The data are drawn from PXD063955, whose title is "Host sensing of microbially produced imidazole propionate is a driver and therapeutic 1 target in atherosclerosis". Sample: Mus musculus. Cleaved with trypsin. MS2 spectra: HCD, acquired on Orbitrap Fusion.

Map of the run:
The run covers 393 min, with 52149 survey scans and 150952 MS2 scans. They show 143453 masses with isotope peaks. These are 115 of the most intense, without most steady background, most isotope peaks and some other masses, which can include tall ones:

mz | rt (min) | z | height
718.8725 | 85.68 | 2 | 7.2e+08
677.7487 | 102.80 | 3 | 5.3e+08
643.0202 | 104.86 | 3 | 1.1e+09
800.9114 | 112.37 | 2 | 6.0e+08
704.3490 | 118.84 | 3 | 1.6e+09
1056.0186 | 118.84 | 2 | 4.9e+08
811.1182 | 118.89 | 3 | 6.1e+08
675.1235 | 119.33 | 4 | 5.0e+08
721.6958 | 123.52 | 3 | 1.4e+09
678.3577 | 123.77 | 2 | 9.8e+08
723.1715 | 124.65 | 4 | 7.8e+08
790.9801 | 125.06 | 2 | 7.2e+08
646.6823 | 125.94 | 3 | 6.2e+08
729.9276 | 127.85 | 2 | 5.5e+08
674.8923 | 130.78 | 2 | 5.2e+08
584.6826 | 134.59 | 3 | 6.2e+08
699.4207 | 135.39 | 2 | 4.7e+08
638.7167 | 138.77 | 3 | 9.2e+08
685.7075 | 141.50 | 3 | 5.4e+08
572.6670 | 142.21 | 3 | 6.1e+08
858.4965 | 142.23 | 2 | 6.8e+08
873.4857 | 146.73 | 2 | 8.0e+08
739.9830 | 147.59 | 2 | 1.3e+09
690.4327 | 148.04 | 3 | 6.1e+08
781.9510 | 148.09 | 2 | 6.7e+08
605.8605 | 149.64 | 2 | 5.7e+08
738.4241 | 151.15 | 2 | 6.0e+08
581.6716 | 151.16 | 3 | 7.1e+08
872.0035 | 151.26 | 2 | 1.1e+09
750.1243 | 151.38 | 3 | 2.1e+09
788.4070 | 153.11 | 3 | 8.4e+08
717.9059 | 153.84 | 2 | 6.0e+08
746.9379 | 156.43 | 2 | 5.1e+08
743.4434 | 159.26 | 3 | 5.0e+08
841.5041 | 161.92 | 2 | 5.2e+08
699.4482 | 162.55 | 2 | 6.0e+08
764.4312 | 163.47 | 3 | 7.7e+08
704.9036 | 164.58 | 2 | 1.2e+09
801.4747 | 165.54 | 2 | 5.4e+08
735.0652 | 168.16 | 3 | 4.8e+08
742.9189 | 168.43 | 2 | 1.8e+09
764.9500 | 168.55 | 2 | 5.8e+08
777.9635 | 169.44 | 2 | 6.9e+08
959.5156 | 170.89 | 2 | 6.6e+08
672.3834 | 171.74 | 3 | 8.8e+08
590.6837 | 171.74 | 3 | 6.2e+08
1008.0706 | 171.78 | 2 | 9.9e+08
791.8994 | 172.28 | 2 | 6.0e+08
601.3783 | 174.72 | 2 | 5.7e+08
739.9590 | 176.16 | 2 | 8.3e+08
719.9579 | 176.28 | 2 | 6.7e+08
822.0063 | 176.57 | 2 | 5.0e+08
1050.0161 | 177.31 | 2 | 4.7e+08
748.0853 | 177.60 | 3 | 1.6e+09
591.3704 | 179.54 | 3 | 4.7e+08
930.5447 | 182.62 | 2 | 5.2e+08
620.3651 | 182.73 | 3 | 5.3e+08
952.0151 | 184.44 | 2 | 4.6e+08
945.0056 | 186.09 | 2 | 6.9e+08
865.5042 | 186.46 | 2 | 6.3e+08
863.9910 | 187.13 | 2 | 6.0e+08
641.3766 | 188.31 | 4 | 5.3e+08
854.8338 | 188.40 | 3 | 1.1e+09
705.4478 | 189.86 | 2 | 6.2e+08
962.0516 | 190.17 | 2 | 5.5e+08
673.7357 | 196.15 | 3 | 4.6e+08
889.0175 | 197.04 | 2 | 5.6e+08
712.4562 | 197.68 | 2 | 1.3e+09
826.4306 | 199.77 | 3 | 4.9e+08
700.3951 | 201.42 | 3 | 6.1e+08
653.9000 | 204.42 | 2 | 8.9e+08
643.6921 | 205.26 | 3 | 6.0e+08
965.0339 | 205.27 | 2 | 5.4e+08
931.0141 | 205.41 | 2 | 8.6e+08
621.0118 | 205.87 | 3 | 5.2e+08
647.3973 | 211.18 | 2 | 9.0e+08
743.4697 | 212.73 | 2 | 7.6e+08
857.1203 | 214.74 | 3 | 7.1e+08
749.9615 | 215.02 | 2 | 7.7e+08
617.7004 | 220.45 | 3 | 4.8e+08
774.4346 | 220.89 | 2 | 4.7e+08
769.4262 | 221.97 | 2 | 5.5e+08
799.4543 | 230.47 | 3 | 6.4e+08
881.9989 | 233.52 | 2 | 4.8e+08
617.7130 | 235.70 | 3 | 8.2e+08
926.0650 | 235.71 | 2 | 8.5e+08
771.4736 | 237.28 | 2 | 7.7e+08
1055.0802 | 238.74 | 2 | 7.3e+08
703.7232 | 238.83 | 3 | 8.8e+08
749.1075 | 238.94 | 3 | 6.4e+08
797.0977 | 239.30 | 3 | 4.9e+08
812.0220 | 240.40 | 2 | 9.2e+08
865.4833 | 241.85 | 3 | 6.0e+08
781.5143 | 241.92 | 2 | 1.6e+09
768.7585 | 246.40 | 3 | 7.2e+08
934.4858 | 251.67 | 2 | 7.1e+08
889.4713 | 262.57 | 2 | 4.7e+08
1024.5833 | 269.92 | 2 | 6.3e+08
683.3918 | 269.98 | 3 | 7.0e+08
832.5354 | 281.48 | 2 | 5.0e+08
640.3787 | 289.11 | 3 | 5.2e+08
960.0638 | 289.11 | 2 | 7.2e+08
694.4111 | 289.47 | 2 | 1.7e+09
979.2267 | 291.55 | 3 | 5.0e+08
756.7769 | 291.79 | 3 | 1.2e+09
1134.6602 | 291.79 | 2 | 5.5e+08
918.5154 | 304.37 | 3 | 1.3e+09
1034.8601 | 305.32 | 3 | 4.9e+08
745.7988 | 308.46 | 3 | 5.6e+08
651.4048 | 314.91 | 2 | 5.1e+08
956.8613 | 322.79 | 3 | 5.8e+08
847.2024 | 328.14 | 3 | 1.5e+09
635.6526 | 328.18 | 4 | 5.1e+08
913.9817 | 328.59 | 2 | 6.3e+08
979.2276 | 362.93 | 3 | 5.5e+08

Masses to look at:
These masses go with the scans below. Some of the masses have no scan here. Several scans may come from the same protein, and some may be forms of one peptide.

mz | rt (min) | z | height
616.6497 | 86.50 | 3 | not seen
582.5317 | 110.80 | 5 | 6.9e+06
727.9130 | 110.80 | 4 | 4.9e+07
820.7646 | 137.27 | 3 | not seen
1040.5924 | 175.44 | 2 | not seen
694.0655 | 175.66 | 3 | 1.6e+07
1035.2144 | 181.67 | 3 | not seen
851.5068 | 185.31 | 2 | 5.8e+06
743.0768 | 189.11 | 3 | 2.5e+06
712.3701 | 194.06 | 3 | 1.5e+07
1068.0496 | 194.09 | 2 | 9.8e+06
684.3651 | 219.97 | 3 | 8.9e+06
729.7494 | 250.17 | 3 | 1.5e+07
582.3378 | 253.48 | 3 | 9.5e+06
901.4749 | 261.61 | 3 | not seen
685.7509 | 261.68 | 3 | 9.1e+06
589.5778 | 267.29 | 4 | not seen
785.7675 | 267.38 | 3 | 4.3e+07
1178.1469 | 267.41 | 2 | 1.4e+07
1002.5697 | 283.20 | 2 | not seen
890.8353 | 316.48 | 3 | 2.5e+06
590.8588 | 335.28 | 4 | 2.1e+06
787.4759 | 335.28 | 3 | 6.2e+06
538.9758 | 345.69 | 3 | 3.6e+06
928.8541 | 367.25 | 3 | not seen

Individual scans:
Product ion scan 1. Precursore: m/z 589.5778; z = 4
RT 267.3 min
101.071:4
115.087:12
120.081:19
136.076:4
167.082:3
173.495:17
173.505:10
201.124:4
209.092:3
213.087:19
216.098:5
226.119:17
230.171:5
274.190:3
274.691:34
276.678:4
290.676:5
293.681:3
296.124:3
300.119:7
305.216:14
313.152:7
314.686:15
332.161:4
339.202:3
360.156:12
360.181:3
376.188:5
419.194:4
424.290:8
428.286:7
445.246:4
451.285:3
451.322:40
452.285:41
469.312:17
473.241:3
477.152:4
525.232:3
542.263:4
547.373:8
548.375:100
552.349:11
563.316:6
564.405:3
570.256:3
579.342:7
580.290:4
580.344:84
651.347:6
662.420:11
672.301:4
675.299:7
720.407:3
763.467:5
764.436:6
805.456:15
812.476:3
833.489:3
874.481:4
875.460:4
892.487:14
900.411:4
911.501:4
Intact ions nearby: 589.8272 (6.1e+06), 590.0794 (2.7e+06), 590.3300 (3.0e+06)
Fragment assignments: y1 +K[TMTpro] at 451.322; y2 +P at 548.375; y2 2+ at 274.691; y3 +N at 662.420; y4 +T at 763.467; b1 +[TMTpro]-F at 452.285; b2 +Q at 580.344; b4 +PQ at 805.456; b5 +S at 892.487; b2-NH3 at 563.316; b5-H2O at 874.481; b5-NH3 at 875.460; a1 at 424.290; a2 at 552.349; int. PD at 213.087; int. QS at 216.098; int. QP at 226.119; int. SPD at 300.119; int. PQS at 313.152; int. PDF at 360.156; int. DFL at 376.188; int. PDFL at 473.241; int. PQSPD at 525.232; int. PQSPDF at 672.301; Imm-Q at 101.071; Imm-F at 120.081; tag ion at 305.216
Proposed peptides:
  [TMTpro]-FQPQSPDFLDITNPK[TMTpro]	0.99

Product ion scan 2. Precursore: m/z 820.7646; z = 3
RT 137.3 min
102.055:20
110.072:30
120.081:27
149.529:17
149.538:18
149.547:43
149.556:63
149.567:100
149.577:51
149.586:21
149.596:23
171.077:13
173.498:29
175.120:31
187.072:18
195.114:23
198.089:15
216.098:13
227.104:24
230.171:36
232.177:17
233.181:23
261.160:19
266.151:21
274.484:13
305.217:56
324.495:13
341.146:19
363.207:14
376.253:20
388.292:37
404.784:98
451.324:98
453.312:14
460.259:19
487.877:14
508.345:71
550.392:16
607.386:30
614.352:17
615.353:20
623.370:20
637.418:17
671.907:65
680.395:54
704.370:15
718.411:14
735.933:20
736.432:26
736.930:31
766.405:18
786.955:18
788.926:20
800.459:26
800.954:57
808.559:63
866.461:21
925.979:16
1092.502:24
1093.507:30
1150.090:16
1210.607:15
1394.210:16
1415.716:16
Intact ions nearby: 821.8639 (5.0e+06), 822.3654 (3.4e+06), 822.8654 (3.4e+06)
Fragment assignments: no assignments
Proposed peptides: not identified

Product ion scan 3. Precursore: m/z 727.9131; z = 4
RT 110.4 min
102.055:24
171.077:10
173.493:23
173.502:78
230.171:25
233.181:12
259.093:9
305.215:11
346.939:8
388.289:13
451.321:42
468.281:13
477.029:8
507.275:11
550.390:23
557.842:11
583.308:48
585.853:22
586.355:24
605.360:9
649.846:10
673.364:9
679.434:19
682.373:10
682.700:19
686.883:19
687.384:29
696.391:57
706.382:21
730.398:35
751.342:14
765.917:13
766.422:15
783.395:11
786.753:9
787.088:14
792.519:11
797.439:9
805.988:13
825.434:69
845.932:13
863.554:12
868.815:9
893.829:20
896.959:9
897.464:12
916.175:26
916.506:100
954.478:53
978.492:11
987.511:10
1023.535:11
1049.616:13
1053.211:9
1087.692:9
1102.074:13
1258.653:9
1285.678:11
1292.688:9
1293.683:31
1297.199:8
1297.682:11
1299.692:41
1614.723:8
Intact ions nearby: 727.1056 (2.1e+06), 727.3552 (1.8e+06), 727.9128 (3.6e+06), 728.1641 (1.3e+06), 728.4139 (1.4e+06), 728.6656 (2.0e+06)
Fragment assignments: y1 +K[TMTpro] at 451.321; y2 +V at 550.390; y3 +E at 679.434; y4 +L at 792.519; y5 +A at 863.554; y7 +GE at 1049.616; y9 2+ +K[TMTpro]E at 805.988; b2 +[TMTpro]-SD at 507.275; b4 +ED at 751.342; b6 2+ +K[TMTpro]D at 649.846; b10 2+ at 1023.535; b10 3+ at 682.700; b11 3+ +A at 706.382; b13 3+ +LE at 787.088; Imm-E at 102.055; tag ion at 305.215
Proposed peptides:
  [TMTpro]-SDEDK[TMTpro]DK[TMTpro]EGEALEVK[TMTpro]	0.99

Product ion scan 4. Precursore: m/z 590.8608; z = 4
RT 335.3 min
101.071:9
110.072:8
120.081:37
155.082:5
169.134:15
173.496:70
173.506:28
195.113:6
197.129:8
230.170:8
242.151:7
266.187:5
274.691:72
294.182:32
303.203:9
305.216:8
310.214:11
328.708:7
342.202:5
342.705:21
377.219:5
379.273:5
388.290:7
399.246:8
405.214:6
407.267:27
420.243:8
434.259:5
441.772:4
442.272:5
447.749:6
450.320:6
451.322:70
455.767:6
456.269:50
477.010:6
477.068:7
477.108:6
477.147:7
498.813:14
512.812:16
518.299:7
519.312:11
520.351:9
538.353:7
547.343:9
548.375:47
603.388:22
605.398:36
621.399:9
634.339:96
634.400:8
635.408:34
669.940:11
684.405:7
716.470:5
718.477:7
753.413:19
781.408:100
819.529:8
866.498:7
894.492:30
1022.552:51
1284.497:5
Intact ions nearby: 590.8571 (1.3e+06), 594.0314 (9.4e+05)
Fragment assignments: y1 +K[TMTpro] at 451.322; y2 +P at 548.375; y2 2+ at 274.691; y3 +G at 605.398; y3 2+ at 303.203; y4 +L at 718.477; y5 +T at 819.529; y10 2+ at 669.940; b1 +[TMTpro]-D at 420.243; b2 +V at 519.312; b3 +D at 634.339; b4 +F at 781.408; b5 +I at 894.492; b6 +Q at 1022.552; a4 at 753.413; a5 at 866.498; int. GP at 155.082; int. PV-CO at 169.134; int. PP at 195.113; int. PV at 197.129; int. IQ at 242.151; int. PPV at 294.182; int. PVL at 310.214; int. PPVL at 407.267; int. PPVLL at 520.351; int. PPVLLT at 621.399; Imm-Q at 101.071; Imm-F at 120.081; tag ion at 305.216
Proposed peptides:
  [TMTpro]-DVDFIQPPVLLTLGPK[TMTpro]	0.99

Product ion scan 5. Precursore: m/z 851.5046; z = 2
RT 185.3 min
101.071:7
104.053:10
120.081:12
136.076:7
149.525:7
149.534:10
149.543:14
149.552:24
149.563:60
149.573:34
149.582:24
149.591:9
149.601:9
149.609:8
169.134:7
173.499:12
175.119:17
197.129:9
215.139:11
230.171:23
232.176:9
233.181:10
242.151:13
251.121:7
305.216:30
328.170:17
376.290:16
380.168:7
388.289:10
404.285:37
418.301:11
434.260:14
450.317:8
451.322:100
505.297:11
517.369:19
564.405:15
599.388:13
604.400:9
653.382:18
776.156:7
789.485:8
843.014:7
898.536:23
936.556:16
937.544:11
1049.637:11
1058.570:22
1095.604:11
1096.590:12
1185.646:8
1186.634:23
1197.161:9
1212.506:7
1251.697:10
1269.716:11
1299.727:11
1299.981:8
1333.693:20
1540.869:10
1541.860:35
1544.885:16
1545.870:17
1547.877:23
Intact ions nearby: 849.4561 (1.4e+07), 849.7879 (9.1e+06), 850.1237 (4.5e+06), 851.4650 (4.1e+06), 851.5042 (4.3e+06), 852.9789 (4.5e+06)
Fragment assignments: y1 +K[TMTpro] at 451.322; y3 +SD at 653.382; y8 at 1185.646; b1 +[TMTpro]-V at 404.285; b2 +I at 517.369; b3 +S at 604.400; b5 +GQ at 789.485; b6 +F at 936.556; b7 +L at 1049.637; b9 +SD at 1251.697; a1 at 376.290; Imm-Q at 101.071; Imm-F at 120.081; tag ion at 305.216
Proposed peptides:
  [TMTpro]-VISGQFLSDK[TMTpro]	0.99

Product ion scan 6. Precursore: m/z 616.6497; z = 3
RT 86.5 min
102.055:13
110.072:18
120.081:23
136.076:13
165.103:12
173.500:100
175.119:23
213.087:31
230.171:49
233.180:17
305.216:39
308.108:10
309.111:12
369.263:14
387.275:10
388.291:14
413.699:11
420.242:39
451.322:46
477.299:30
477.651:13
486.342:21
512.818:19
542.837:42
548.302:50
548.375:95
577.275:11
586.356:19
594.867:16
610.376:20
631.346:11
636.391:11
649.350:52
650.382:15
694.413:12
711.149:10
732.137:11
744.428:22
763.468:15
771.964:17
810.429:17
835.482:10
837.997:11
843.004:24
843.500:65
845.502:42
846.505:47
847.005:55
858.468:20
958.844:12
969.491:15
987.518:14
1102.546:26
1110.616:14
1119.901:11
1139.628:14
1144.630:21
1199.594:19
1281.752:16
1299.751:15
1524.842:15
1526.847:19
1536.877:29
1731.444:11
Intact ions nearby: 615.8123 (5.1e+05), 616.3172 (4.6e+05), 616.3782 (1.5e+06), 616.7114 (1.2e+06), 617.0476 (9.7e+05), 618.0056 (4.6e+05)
Fragment assignments: y1 +R at 175.119; y3 +IV at 387.275; y4 +V at 486.342; y6 +EE at 744.428; y7 +N at 858.468; y8 +E at 987.518; y9 +D at 1102.546; y10 +P at 1199.594; b1 +[TMTpro]-D at 420.242; b2 +Q at 548.302; b3 +T at 649.350; y3-H2O at 369.263; Imm-E at 102.055; tag ion at 305.216
Proposed peptides:
  [TMTpro]-DQTPDENEEVIVR	0.99

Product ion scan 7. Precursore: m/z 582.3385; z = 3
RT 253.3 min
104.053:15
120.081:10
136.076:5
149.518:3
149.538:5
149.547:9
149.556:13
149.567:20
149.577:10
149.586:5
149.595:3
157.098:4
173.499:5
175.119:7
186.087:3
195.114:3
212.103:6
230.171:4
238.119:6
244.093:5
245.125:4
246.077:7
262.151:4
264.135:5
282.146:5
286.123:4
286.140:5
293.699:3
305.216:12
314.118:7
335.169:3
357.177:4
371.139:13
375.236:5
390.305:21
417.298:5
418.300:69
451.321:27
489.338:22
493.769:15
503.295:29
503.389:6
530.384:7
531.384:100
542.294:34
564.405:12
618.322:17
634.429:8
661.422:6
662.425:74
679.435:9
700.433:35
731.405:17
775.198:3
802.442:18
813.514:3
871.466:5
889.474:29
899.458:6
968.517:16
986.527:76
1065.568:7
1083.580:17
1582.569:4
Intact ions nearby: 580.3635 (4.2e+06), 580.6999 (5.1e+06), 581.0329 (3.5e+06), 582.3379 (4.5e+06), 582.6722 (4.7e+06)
Fragment assignments: y1 +R at 175.119; y2 +S at 262.151; y3 +L at 375.236; y4 +Q at 503.295; y5 +D at 618.322; y6 +L at 731.405; y7 +A at 802.442; y8 +S at 889.474; y9 +P at 986.527; y9 2+ at 493.769; y10 +P at 1083.580; y10 2+ at 542.294; b1 +[TMTpro]-I at 418.300; b2 +I at 531.384; b3 +M at 662.425; y2-NH3 at 245.125; y8-H2O at 871.466; y9-H2O at 968.517; y10-H2O at 1065.568; a1 at 390.305; a2 at 503.389; a3 at 634.429; int. PP at 195.114; int. DQ at 244.093; int. PPS-H2O at 264.135; int. PPS at 282.146; int. LDQ at 357.177; Imm-M at 104.053; tag ion at 305.216
Proposed peptides:
  [TMTpro]-IIMPPSALDQLSR	0.99

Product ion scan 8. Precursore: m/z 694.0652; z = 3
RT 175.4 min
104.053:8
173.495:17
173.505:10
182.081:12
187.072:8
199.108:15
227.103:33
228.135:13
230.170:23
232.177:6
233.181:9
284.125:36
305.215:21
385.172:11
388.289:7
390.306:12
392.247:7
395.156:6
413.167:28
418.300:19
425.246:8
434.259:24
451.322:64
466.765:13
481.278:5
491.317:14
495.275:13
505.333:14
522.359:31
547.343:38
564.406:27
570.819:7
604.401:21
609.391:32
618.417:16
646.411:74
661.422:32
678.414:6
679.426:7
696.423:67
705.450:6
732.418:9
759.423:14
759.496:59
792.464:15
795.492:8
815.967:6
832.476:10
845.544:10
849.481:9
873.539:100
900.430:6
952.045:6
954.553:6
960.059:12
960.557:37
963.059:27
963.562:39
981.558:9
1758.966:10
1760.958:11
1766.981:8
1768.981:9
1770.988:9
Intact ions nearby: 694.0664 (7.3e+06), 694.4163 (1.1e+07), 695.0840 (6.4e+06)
Fragment assignments: y1 +K[TMTpro] at 451.322; y2 +A at 522.359; y3 +S at 609.391; y4 +S at 696.423; y5 +V at 795.492; y7 +GE at 981.558; b1 +[TMTpro]-E at 434.259; b2 +L at 547.343; b3 +V at 646.411; b4 +L at 759.496; b5 +N at 873.539; y2-NH3 at 505.333; y4-H2O at 678.414; a3 at 618.417; a5 at 845.544; int. EG at 187.072; int. PE-CO at 199.108; int. PE at 227.103; int. LN at 228.135; int. PEG at 284.125; int. PEGE at 413.167; tag ion at 305.215
Proposed peptides:
  [TMTpro]-ELVLNPEGEVSSAK[TMTpro]	0.99

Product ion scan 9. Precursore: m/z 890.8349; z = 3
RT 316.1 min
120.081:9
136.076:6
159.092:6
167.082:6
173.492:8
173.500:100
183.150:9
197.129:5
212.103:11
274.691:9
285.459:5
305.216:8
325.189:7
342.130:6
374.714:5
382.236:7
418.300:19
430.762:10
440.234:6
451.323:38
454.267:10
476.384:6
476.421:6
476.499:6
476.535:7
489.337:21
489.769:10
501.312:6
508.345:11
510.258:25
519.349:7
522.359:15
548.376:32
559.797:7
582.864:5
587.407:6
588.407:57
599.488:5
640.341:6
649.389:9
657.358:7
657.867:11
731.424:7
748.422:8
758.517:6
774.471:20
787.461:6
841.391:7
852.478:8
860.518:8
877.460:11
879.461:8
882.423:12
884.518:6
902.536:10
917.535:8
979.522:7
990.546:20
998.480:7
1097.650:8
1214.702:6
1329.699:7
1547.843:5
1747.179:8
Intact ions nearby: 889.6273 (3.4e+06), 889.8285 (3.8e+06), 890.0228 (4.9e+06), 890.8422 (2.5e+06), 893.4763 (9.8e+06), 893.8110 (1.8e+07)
Fragment assignments: y1 +K[TMTpro] at 451.323; y2 +P at 548.376; y2 2+ at 274.691; y4 +PE at 774.471; y5 +Q at 902.536; b1 +[TMTpro]-L at 418.300; b2 +A at 489.337; b3 +V at 588.407; b8 at 1097.650; y5-H2O at 884.518; int. PPSLD at 510.258; Imm-W at 159.092; tag ion at 305.216
Proposed peptides:
  [TMTpro]-LAVPPSLDVSADWLQPEPK[TMTpro]	0.90

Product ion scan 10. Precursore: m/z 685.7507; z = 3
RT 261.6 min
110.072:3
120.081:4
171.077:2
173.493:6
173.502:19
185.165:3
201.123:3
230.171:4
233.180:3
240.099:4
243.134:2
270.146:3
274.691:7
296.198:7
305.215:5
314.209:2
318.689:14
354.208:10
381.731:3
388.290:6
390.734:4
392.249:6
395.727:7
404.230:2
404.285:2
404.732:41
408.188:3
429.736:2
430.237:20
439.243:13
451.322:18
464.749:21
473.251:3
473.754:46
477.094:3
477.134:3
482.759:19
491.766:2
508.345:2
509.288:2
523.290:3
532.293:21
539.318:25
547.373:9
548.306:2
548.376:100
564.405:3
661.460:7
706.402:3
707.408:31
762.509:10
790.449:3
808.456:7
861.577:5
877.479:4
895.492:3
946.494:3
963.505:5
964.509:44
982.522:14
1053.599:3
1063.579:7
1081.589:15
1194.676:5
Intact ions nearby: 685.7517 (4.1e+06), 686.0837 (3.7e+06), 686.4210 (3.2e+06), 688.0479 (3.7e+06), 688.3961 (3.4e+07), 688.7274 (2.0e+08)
Fragment assignments: y1 +K[TMTpro] at 451.322; y2 +P at 548.376; y2 2+ at 274.691; y3 +L at 661.460; y4 +T at 762.509; y5 +V at 861.577; b1 +[TMTpro]-S at 392.249; b2 +F at 539.318; b4 +PA at 707.408; b5 +T at 808.456; b6 +S at 895.492; b7 +S at 982.522; b8 +V at 1081.589; b9 +L at 1194.676; b5-H2O at 790.449; b6-H2O at 877.479; b7-H2O at 964.509; b8-H2O at 1063.579; a8 at 1053.599; int. VT at 201.123; int. PAT at 270.146; int. LVT-H2O at 296.198; int. LVT at 314.209; Imm-F at 120.081; tag ion at 305.215
Proposed peptides:
  [TMTpro]-SFPATSSVLVTLPK[TMTpro]	0.99

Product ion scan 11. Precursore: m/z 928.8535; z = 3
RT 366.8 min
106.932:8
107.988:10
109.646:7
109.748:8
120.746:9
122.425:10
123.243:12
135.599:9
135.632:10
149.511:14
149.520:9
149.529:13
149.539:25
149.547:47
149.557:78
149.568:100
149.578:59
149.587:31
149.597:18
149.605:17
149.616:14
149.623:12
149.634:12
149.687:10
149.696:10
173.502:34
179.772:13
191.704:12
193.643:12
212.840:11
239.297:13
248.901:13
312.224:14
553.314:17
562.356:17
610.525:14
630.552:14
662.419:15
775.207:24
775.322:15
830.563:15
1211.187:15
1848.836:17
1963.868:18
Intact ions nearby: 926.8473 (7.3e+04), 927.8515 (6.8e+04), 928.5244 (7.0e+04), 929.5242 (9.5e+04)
Fragment assignments: no assignments
Proposed peptides: no reliable match

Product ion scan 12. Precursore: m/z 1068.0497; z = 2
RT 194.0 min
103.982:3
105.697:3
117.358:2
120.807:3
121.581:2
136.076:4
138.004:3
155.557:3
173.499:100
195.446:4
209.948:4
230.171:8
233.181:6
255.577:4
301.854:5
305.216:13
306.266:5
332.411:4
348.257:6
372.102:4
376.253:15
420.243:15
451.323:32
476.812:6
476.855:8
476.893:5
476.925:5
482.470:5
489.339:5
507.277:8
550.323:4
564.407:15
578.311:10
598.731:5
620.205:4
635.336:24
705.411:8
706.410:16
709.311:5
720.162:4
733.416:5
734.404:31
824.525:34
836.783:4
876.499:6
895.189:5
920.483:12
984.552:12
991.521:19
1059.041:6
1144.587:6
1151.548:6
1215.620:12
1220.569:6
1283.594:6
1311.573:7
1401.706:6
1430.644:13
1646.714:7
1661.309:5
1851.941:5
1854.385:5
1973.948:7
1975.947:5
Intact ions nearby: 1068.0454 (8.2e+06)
Fragment assignments: y1 +K[TMTpro] at 451.323; y2 +L at 564.407; y4 +PY at 824.525; y5 +C[Carbamidomethyl] at 984.552; y6 +C[Carbamidomethyl] at 1144.587; y7 +A at 1215.620; y8 +W at 1401.706; b1 +[TMTpro]-D at 420.243; b2 +S at 507.277; b3 +A at 578.311; b4 +G at 635.336; b5 +V at 734.404; b6 +W at 920.483; b7 +A at 991.521; b8 +C[Carbamidomethyl] at 1151.548; b9 +C[Carbamidomethyl] at 1311.573; a3 at 550.323; a5 at 706.410; a9 at 1283.594; precursor-H2O 2+ at 1059.041; Imm-Y at 136.076; tag ion at 305.216
Proposed peptides:
  [TMTpro]-DSAGVWAC[Carbamidomethyl]C[Carbamidomethyl]PYLK[TMTpro]	0.99

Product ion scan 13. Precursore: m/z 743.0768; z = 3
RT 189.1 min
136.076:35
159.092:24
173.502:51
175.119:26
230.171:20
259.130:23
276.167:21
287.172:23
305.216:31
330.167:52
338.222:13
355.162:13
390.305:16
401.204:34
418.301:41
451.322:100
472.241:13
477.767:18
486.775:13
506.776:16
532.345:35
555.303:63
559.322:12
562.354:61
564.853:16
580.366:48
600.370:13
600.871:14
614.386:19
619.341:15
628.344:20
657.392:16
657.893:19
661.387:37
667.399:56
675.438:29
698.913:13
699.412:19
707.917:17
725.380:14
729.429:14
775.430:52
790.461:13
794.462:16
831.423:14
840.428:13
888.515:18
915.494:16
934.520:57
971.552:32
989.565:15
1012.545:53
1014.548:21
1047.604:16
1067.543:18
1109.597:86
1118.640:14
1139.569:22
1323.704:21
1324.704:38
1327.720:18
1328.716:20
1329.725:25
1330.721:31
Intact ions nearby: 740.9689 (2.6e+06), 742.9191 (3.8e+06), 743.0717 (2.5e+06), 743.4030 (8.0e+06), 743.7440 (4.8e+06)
Fragment assignments: y1 +R at 175.119; y5 at 559.322; y7 +AV at 729.429; y9 +GE at 915.494; y10 +P at 1012.545; y10 2+ at 506.776; y11 +P at 1109.597; y11 2+ at 555.303; b3 +[TMTpro]-SAV at 562.354; b4 +L at 675.438; b5 +D at 790.461; b7 +SG at 934.520; b8 +L at 1047.604; b9 +A at 1118.640; int. PGEA at 355.162; int. EAVT at 401.204; tag ion at 305.216
Proposed peptides:
  [TMTpro]-SAVLDSGLAPPGEAVTSPVR	0.90

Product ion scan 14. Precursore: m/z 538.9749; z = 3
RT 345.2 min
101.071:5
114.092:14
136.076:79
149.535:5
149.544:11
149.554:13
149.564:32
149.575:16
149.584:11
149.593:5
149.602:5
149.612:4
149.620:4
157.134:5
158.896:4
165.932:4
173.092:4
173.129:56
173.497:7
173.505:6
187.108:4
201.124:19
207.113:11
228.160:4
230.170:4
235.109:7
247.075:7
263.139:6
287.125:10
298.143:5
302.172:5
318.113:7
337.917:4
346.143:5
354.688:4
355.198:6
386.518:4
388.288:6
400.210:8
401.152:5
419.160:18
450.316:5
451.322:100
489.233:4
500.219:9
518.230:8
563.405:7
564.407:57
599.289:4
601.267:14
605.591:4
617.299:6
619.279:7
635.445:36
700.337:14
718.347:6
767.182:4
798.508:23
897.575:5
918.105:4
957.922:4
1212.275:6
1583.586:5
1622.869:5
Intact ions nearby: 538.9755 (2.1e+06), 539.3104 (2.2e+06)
Fragment assignments: no assignments
Proposed peptides: no reliable match

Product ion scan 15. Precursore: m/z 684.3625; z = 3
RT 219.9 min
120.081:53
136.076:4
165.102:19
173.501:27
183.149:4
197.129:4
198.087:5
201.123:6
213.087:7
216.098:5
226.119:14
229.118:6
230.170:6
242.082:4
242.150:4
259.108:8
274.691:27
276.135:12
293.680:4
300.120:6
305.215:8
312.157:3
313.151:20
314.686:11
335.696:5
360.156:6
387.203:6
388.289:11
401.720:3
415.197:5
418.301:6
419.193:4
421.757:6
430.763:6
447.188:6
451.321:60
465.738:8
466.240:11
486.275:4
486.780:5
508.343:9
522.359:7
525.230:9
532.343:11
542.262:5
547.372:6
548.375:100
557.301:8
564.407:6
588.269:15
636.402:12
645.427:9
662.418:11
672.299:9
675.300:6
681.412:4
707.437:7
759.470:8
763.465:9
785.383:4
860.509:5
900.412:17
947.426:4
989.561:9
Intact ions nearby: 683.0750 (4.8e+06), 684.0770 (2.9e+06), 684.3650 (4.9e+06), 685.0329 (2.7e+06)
Against scan 1, the neutral mass is about 304.22 Da lighter. The peaks in common include that scan's y1, y2, y2 2+, y3 and y4. Moved by the same mass: that scan's b2 to 276.135.
Fragment assignments: y1 +K[TMTpro] at 451.321; y2 +P at 548.375; y2 2+ at 274.691; y3 +N at 662.418; y4 +T at 763.465; b2 +FQ at 276.135; b8 at 947.426; b2-NH3 at 259.108; int. QS-H2O at 198.087; int. LD-CO at 201.123; int. PD at 213.087; int. QS at 216.098; int. QP at 226.119; int. LD at 229.118; int. SPD at 300.120; int. PQS at 313.151; int. PDF at 360.156; int. SPDF at 447.188; int. PQSPD at 525.230; int. PDFLD at 588.269; int. PQSPDF at 672.299; Imm-F at 120.081; tag ion at 305.215
Proposed peptides:
  FQPQSPDFLDITNPK[TMTpro]	0.99

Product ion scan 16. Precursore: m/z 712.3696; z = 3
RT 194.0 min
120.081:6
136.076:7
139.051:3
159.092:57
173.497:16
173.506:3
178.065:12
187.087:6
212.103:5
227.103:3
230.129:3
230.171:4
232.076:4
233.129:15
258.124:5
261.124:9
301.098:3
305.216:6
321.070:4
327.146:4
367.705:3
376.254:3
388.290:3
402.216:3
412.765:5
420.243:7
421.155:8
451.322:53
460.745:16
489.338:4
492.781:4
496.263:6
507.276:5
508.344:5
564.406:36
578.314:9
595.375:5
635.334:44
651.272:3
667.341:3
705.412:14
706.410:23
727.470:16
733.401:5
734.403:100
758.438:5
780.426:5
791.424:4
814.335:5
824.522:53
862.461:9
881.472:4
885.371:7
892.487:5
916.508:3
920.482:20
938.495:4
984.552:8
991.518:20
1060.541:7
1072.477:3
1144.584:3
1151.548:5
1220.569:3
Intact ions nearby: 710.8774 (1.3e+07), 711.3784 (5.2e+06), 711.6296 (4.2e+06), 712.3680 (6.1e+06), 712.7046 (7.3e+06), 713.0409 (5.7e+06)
The same neutral mass as scan 12, at another charge and at about the same time. Shared peaks include that scan's b6, b7, b8, y1, y2, y4, y5 and y6.
Fragment assignments: y1 +K[TMTpro] at 451.322; y2 +L at 564.406; y3 +Y at 727.470; y4 +P at 824.522; y4 2+ at 412.765; y5 +C[Carbamidomethyl] at 984.552; y5 2+ at 492.781; y6 +C[Carbamidomethyl] at 1144.584; b1 +[TMTpro]-D at 420.243; b2 +S at 507.276; b3 +A at 578.314; b4 +G at 635.334; b5 +V at 734.403; b6 +W at 920.482; b7 +A at 991.518; b8 +C[Carbamidomethyl] at 1151.548; a5 at 706.410; a6 at 892.487; int. WA-CO at 230.129; int. AC[Carbamidomethyl] at 232.076; int. PY-CO at 233.129; int. WA at 258.124; int. PY at 261.124; int. C[Carbamidomethyl]C[Carbamidomethyl] at 321.070; int. C[Carbamidomethyl]PY at 421.155; Imm-Y at 136.076; Imm-W at 159.092; tag ion at 305.216
Proposed peptides:
  [TMTpro]-DSAGVWAC[Carbamidomethyl]C[Carbamidomethyl]PYLK[TMTpro]	0.99
Probable second peptide in the scan: [TMTpro]-AISEPNFSVAYANMC[Carbamidomethyl]R, 3+, precursor 712.02. Ions: b2 at 489.338; y5 at 651.272; b4 at 705.412; y6 at 814.335; y7 at 885.371; b6 at 916.508

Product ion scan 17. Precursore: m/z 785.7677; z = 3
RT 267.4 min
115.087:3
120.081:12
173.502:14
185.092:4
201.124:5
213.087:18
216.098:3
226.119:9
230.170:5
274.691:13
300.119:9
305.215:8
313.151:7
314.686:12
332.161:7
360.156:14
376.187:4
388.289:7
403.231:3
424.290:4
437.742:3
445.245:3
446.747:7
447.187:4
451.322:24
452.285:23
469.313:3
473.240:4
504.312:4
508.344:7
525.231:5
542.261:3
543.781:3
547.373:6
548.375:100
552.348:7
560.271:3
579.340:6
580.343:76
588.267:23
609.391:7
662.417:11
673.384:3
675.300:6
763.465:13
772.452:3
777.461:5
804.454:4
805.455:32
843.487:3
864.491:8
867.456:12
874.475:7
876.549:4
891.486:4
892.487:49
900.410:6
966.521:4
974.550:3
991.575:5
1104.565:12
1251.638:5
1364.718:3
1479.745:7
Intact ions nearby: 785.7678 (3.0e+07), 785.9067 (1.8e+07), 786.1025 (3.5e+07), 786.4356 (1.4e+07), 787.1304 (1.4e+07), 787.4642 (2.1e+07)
The same neutral mass as scan 1, in a different charge state and at about the same time. Shared peaks include that scan's b2, b4, b5, y1, y2, y2 2+, y3 and y4.
Fragment assignments: y1 +K[TMTpro] at 451.322; y2 +P at 548.375; y2 2+ at 274.691; y3 +N at 662.417; y4 +T at 763.465; y5 +I at 876.549; y6 +D at 991.575; b1 +[TMTpro]-F at 452.285; b2 +Q at 580.343; b4 +PQ at 805.455; b5 +S at 892.487; b7 +PD at 1104.565; b8 +F at 1251.638; b9 +L at 1364.718; b10 +D at 1479.745; y6-NH3 at 974.550; b5-H2O at 874.475; a1 at 424.290; a2 at 552.348; a4 at 777.461; a5 at 864.491; int. SP at 185.092; int. PD at 213.087; int. QS at 216.098; int. QP at 226.119; int. SPD at 300.119; int. PQS at 313.151; int. PDF at 360.156; int. DFL at 376.187; int. SPDF at 447.187; int. PDFL at 473.240; int. PQSPD at 525.231; int. PDFLD at 588.267; Imm-F at 120.081; tag ion at 305.215
Proposed peptides:
  [TMTpro]-FQPQSPDFLDITNPK[TMTpro]	0.99
Probable second peptide in the scan: [TMTpro]-QAFTDVATGSLGQGLGAAC[Carbamidomethyl]GMAYTGK[TMTpro], 4+, precursor 785.90. Ions: b2 at 504.312; y2 at 508.344; y3 at 609.391; y4 at 772.452; y5 at 843.487; b5 at 867.456; b6 at 966.521

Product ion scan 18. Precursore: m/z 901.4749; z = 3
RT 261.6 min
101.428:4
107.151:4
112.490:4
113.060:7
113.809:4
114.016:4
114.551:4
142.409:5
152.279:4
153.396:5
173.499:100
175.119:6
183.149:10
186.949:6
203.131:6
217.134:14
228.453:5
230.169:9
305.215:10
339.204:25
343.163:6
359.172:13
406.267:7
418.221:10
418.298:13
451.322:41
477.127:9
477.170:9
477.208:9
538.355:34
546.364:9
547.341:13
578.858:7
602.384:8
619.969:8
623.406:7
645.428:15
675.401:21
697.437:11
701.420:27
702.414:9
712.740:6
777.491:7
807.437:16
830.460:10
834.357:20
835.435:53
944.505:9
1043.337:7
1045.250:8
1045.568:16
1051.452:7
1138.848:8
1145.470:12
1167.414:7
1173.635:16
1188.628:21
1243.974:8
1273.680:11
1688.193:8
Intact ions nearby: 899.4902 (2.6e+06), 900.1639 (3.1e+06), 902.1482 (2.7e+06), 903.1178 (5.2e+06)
Fragment assignments: y1 +K[TMTpro] at 451.322; y2 +S at 538.355; y3 +Y at 701.420; y4 +E at 830.460; y5 +N at 944.505; y7 +PF at 1188.628; b1 +[TMTpro]-L at 418.298; b2 +E at 547.341; b3 +Q at 675.401; b4 +C[Carbamidomethyl] at 835.435; b6 +PL at 1045.568; b7 +Q at 1173.635; a4 at 807.437; int. PLQ at 339.204; int. NPF at 359.172; tag ion at 305.215
Proposed peptides:
  [TMTpro]-LEQC[Carbamidomethyl]PLQLNNPFNEYSK[TMTpro]	0.99

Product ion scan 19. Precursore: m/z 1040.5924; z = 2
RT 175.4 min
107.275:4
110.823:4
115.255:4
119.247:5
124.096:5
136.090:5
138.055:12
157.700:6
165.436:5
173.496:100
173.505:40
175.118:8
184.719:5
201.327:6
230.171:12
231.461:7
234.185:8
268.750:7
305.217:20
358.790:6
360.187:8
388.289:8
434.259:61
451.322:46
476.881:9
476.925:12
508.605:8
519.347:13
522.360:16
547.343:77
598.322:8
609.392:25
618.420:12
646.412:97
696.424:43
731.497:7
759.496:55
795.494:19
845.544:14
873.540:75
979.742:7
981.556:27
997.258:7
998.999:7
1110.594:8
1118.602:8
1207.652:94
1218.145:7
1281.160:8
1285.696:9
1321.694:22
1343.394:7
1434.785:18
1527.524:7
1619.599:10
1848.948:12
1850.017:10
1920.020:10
Same neutral mass as scan 8, in a different charge state and at about the same time. The peaks in common include that scan's b4, b5, y1, y2, y3, y4, y5 and y7.
Fragment assignments: y1 +K[TMTpro] at 451.322; y2 +A at 522.360; y3 +S at 609.392; y4 +S at 696.424; y5 +V at 795.494; y7 +GE at 981.556; y8 +E at 1110.594; y9 +P at 1207.652; y10 +N at 1321.694; y11 +L at 1434.785; b1 +[TMTpro]-E at 434.259; b2 +L at 547.343; b3 +V at 646.412; b4 +L at 759.496; b5 +N at 873.540; b9 at 1285.696; a2 at 519.347; a3 at 618.420; a4 at 731.497; a5 at 845.544; tag ion at 305.217
Proposed peptides:
  [TMTpro]-ELVLNPEGEVSSAK[TMTpro]	0.99

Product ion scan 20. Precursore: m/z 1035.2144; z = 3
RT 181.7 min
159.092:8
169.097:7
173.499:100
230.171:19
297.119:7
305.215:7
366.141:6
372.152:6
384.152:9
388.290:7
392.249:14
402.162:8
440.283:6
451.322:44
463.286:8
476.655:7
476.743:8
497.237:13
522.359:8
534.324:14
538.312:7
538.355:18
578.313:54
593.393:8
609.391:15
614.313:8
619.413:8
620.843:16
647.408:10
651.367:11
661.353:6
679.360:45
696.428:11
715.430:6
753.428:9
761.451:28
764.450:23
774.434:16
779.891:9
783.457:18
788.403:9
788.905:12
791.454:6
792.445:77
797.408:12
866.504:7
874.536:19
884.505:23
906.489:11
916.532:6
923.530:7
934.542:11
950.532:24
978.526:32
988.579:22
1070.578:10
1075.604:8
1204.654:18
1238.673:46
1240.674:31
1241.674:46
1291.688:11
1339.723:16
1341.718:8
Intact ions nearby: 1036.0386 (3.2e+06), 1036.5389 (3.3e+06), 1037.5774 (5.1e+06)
Fragment assignments: y1 +K[TMTpro] at 451.322; y2 +S at 538.355; y3 +A at 609.391; y4 +S at 696.428; y5 +S at 783.457; y6 +T at 884.505; y7 +W at 1070.578; y9 +PA at 1238.673; y10 +T at 1339.723; y15 2+ at 906.489; b2 +[TMTpro]-TQ at 534.324; b3 +L at 647.408; b4 +N at 761.451; b5 +L at 874.536; b6 +N at 988.579; b7 +S at 1075.604; b8 +E at 1204.654; b9 +S at 1291.688; a3 at 619.413; Imm-W at 159.092; tag ion at 305.215
Proposed peptides:
  [TMTpro]-TQLNLNSESSNTAVTPAWTSSASK[TMTpro] picked at isotope +1	0.99

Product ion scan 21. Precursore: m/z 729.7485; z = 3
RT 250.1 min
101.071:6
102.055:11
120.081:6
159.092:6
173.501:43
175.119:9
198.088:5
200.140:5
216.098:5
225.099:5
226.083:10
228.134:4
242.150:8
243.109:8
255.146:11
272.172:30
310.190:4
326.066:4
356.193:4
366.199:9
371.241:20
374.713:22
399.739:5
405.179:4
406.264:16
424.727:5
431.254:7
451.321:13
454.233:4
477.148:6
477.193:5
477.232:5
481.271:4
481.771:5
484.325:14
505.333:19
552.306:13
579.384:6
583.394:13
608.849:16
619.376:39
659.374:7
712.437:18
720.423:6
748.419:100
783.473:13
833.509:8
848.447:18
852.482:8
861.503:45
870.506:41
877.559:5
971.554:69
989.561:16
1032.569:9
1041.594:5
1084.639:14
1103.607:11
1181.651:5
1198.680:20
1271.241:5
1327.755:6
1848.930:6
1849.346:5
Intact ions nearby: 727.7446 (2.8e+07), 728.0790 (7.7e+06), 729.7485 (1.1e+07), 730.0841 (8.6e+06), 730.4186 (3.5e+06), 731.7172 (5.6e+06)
Fragment assignments: y1 +R at 175.119; y2 +P at 272.172; y3 +V at 371.241; y4 +I at 484.325; y5 +V at 583.394; y6 +E at 712.437; y7 +A at 783.473; y8 +S at 870.506; y9 +T at 971.554; y10 +L at 1084.639; y11 +N at 1198.680; y13 2+ +LQ at 720.423; b1 +[TMTpro]-T at 406.264; b2 +V at 505.333; b3 +N at 619.376; b4 +E at 748.419; b5 +L at 861.503; b6 +Q at 989.561; b7 +N at 1103.607; y2-NH3 at 255.146; y11-NH3 at 1181.651; a5 at 833.509; int. NL-CO at 200.140; int. NL at 228.134; int. LQ at 242.150; int. QN at 243.109; int. LQN at 356.193; Imm-Q at 101.071; Imm-E at 102.055
Proposed peptides:
  [TMTpro]-TVNELQNLTSAEVIVPR	0.99

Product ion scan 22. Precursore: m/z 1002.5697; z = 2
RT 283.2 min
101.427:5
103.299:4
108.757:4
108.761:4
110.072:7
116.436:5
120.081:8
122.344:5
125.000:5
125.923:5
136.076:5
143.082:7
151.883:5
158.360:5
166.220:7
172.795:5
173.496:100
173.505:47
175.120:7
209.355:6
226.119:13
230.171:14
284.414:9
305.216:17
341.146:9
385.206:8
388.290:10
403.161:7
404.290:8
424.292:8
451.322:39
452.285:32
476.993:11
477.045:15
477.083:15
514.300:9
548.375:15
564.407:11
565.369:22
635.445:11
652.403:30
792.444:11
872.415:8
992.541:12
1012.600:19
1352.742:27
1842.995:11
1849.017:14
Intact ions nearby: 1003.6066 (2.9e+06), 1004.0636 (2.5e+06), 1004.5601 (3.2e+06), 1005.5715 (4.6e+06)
Fragment assignments: y1 +K[TMTpro] at 451.322; y2 +L at 564.407; y3 +A at 635.445; y6 +TFE at 1012.600; y9 +PQD at 1352.742; b1 +[TMTpro]-F at 452.285; b2 +L at 565.369; b3 +S at 652.403; b6 +PQD at 992.541; a1 at 424.292; int. PQD at 341.146; Imm-F at 120.081; tag ion at 305.216
Proposed peptides:
  [TMTpro]-FLSPQDTFEALK[TMTpro]	0.99

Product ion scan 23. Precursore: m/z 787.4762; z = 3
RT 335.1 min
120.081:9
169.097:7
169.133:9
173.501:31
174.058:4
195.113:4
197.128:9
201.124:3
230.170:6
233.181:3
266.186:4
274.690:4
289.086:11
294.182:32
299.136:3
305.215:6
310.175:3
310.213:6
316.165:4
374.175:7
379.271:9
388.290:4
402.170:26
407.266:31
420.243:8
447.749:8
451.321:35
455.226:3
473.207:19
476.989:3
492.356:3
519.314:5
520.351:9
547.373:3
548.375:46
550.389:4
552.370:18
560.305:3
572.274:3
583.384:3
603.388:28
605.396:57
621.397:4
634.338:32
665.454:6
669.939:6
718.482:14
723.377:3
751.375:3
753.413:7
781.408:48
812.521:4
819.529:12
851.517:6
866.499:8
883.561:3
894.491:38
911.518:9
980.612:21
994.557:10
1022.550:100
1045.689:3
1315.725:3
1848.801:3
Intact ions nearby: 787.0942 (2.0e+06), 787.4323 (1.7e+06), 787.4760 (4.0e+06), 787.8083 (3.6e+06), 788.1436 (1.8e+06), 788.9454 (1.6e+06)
The same neutral mass as scan 4, at another charge and at about the same time. The peaks in common include that scan's b6, y1, y2, y2 2+, y3, y4, y5 and y10 2+.
Fragment assignments: y1 +K[TMTpro] at 451.321; y2 +P at 548.375; y2 2+ at 274.690; y3 +G at 605.396; y4 +L at 718.482; y5 +T at 819.529; y7 +LL at 1045.689; y10 2+ +PPV at 669.939; b1 +[TMTpro]-D at 420.243; b2 +V at 519.314; b3 +D at 634.338; b4 +F at 781.408; b5 +I at 894.491; b6 +Q at 1022.550; b9 +PPV at 1315.725; a4 at 753.413; a5 at 866.499; a6 at 994.557; int. PV-CO at 169.133; int. PP at 195.113; int. PV at 197.128; int. PPV at 294.182; int. PVL at 310.213; int. PPVL at 407.266; int. PPVLL at 520.351; int. PPVLLT at 621.397; Imm-F at 120.081; tag ion at 305.215
Proposed peptides:
  [TMTpro]-DVDFIQPPVLLTLGPK[TMTpro]	0.99

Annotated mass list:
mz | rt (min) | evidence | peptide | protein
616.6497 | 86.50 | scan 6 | [TMTpro]-DQTPDENEEVIVR | Igf2bp2
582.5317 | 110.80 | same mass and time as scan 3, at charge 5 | [TMTpro]-SDEDK[TMTpro]DK[TMTpro]EGEALEVK[TMTpro] | Tomm70
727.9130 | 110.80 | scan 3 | [TMTpro]-SDEDK[TMTpro]DK[TMTpro]EGEALEVK[TMTpro] | Tomm70
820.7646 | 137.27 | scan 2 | not assigned | -
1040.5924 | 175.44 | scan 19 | [TMTpro]-ELVLNPEGEVSSAK[TMTpro] | Rbm12
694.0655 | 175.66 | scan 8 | [TMTpro]-ELVLNPEGEVSSAK[TMTpro] | Rbm12
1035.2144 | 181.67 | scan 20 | [TMTpro]-TQLNLNSESSNTAVTPAWTSSASK[TMTpro] picked at isotope +1 | Micall2
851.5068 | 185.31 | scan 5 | [TMTpro]-VISGQFLSDK[TMTpro] | Plcb3
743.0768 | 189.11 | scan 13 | [TMTpro]-SAVLDSGLAPPGEAVTSPVR | Micall2
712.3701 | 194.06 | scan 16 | [TMTpro]-DSAGVWAC[Carbamidomethyl]C[Carbamidomethyl]PYLK[TMTpro] | Grn
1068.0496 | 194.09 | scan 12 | [TMTpro]-DSAGVWAC[Carbamidomethyl]C[Carbamidomethyl]PYLK[TMTpro] | Grn
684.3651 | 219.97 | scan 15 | FQPQSPDFLDITNPK[TMTpro] | Ufd1
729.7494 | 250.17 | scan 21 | [TMTpro]-TVNELQNLTSAEVIVPR | Igf2bp2
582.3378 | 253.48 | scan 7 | [TMTpro]-IIMPPSALDQLSR | Ufd1
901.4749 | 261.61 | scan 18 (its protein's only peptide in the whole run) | [TMTpro]-LEQC[Carbamidomethyl]PLQLNNPFNEYSK[TMTpro] | Mapkap1 (rests on one peptide)
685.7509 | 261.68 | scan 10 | [TMTpro]-SFPATSSVLVTLPK[TMTpro] | Micall2
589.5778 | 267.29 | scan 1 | [TMTpro]-FQPQSPDFLDITNPK[TMTpro] | Ufd1
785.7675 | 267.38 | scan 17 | [TMTpro]-FQPQSPDFLDITNPK[TMTpro] | Ufd1
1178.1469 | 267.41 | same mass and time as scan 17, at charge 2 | [TMTpro]-FQPQSPDFLDITNPK[TMTpro] | Ufd1
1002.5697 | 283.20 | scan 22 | [TMTpro]-FLSPQDTFEALK[TMTpro] | Rbm12
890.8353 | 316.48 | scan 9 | [TMTpro]-LAVPPSLDVSADWLQPEPK[TMTpro] | Micall2
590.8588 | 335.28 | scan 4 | [TMTpro]-DVDFIQPPVLLTLGPK[TMTpro] | Grn
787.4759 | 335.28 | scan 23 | [TMTpro]-DVDFIQPPVLLTLGPK[TMTpro] | Grn
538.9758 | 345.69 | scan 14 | not assigned | -
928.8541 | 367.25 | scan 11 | not assigned | -

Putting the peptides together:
- Scans 1, 7, 15 and 17: 2 peptides of Ubiquitin recognition factor in ER-associated degradation protein 1 (Ufd1, P70362). These scans cover residues 46-58 and 125-139 of its 307 residues.
- Scans 4, 12, 16 and 23: 2 peptides of Progranulin (Grn, P28798). These scans cover residues 496-511 and 532-544 of its 589 residues.
- Scans 6 and 21: 2 peptides of Insulin-like growth factor 2 mRNA-binding protein 2 (Igf2bp2, Q5SF07). These scans cover residues 524-553 of its 592 residues.
- Scans 8, 19 and 22: 2 peptides of RNA-binding protein 12 (Rbm12, Q8R4X3). These scans cover residues 350-361 and 530-543 of its 992 residues.
- Scans 9, 10, 13 and 20: 4 peptides of MICAL-like protein 2 (Micall2, Q3TN34). These scans cover residues 394-417, 595-608, 775-793 and 816-835 of its 1009 residues.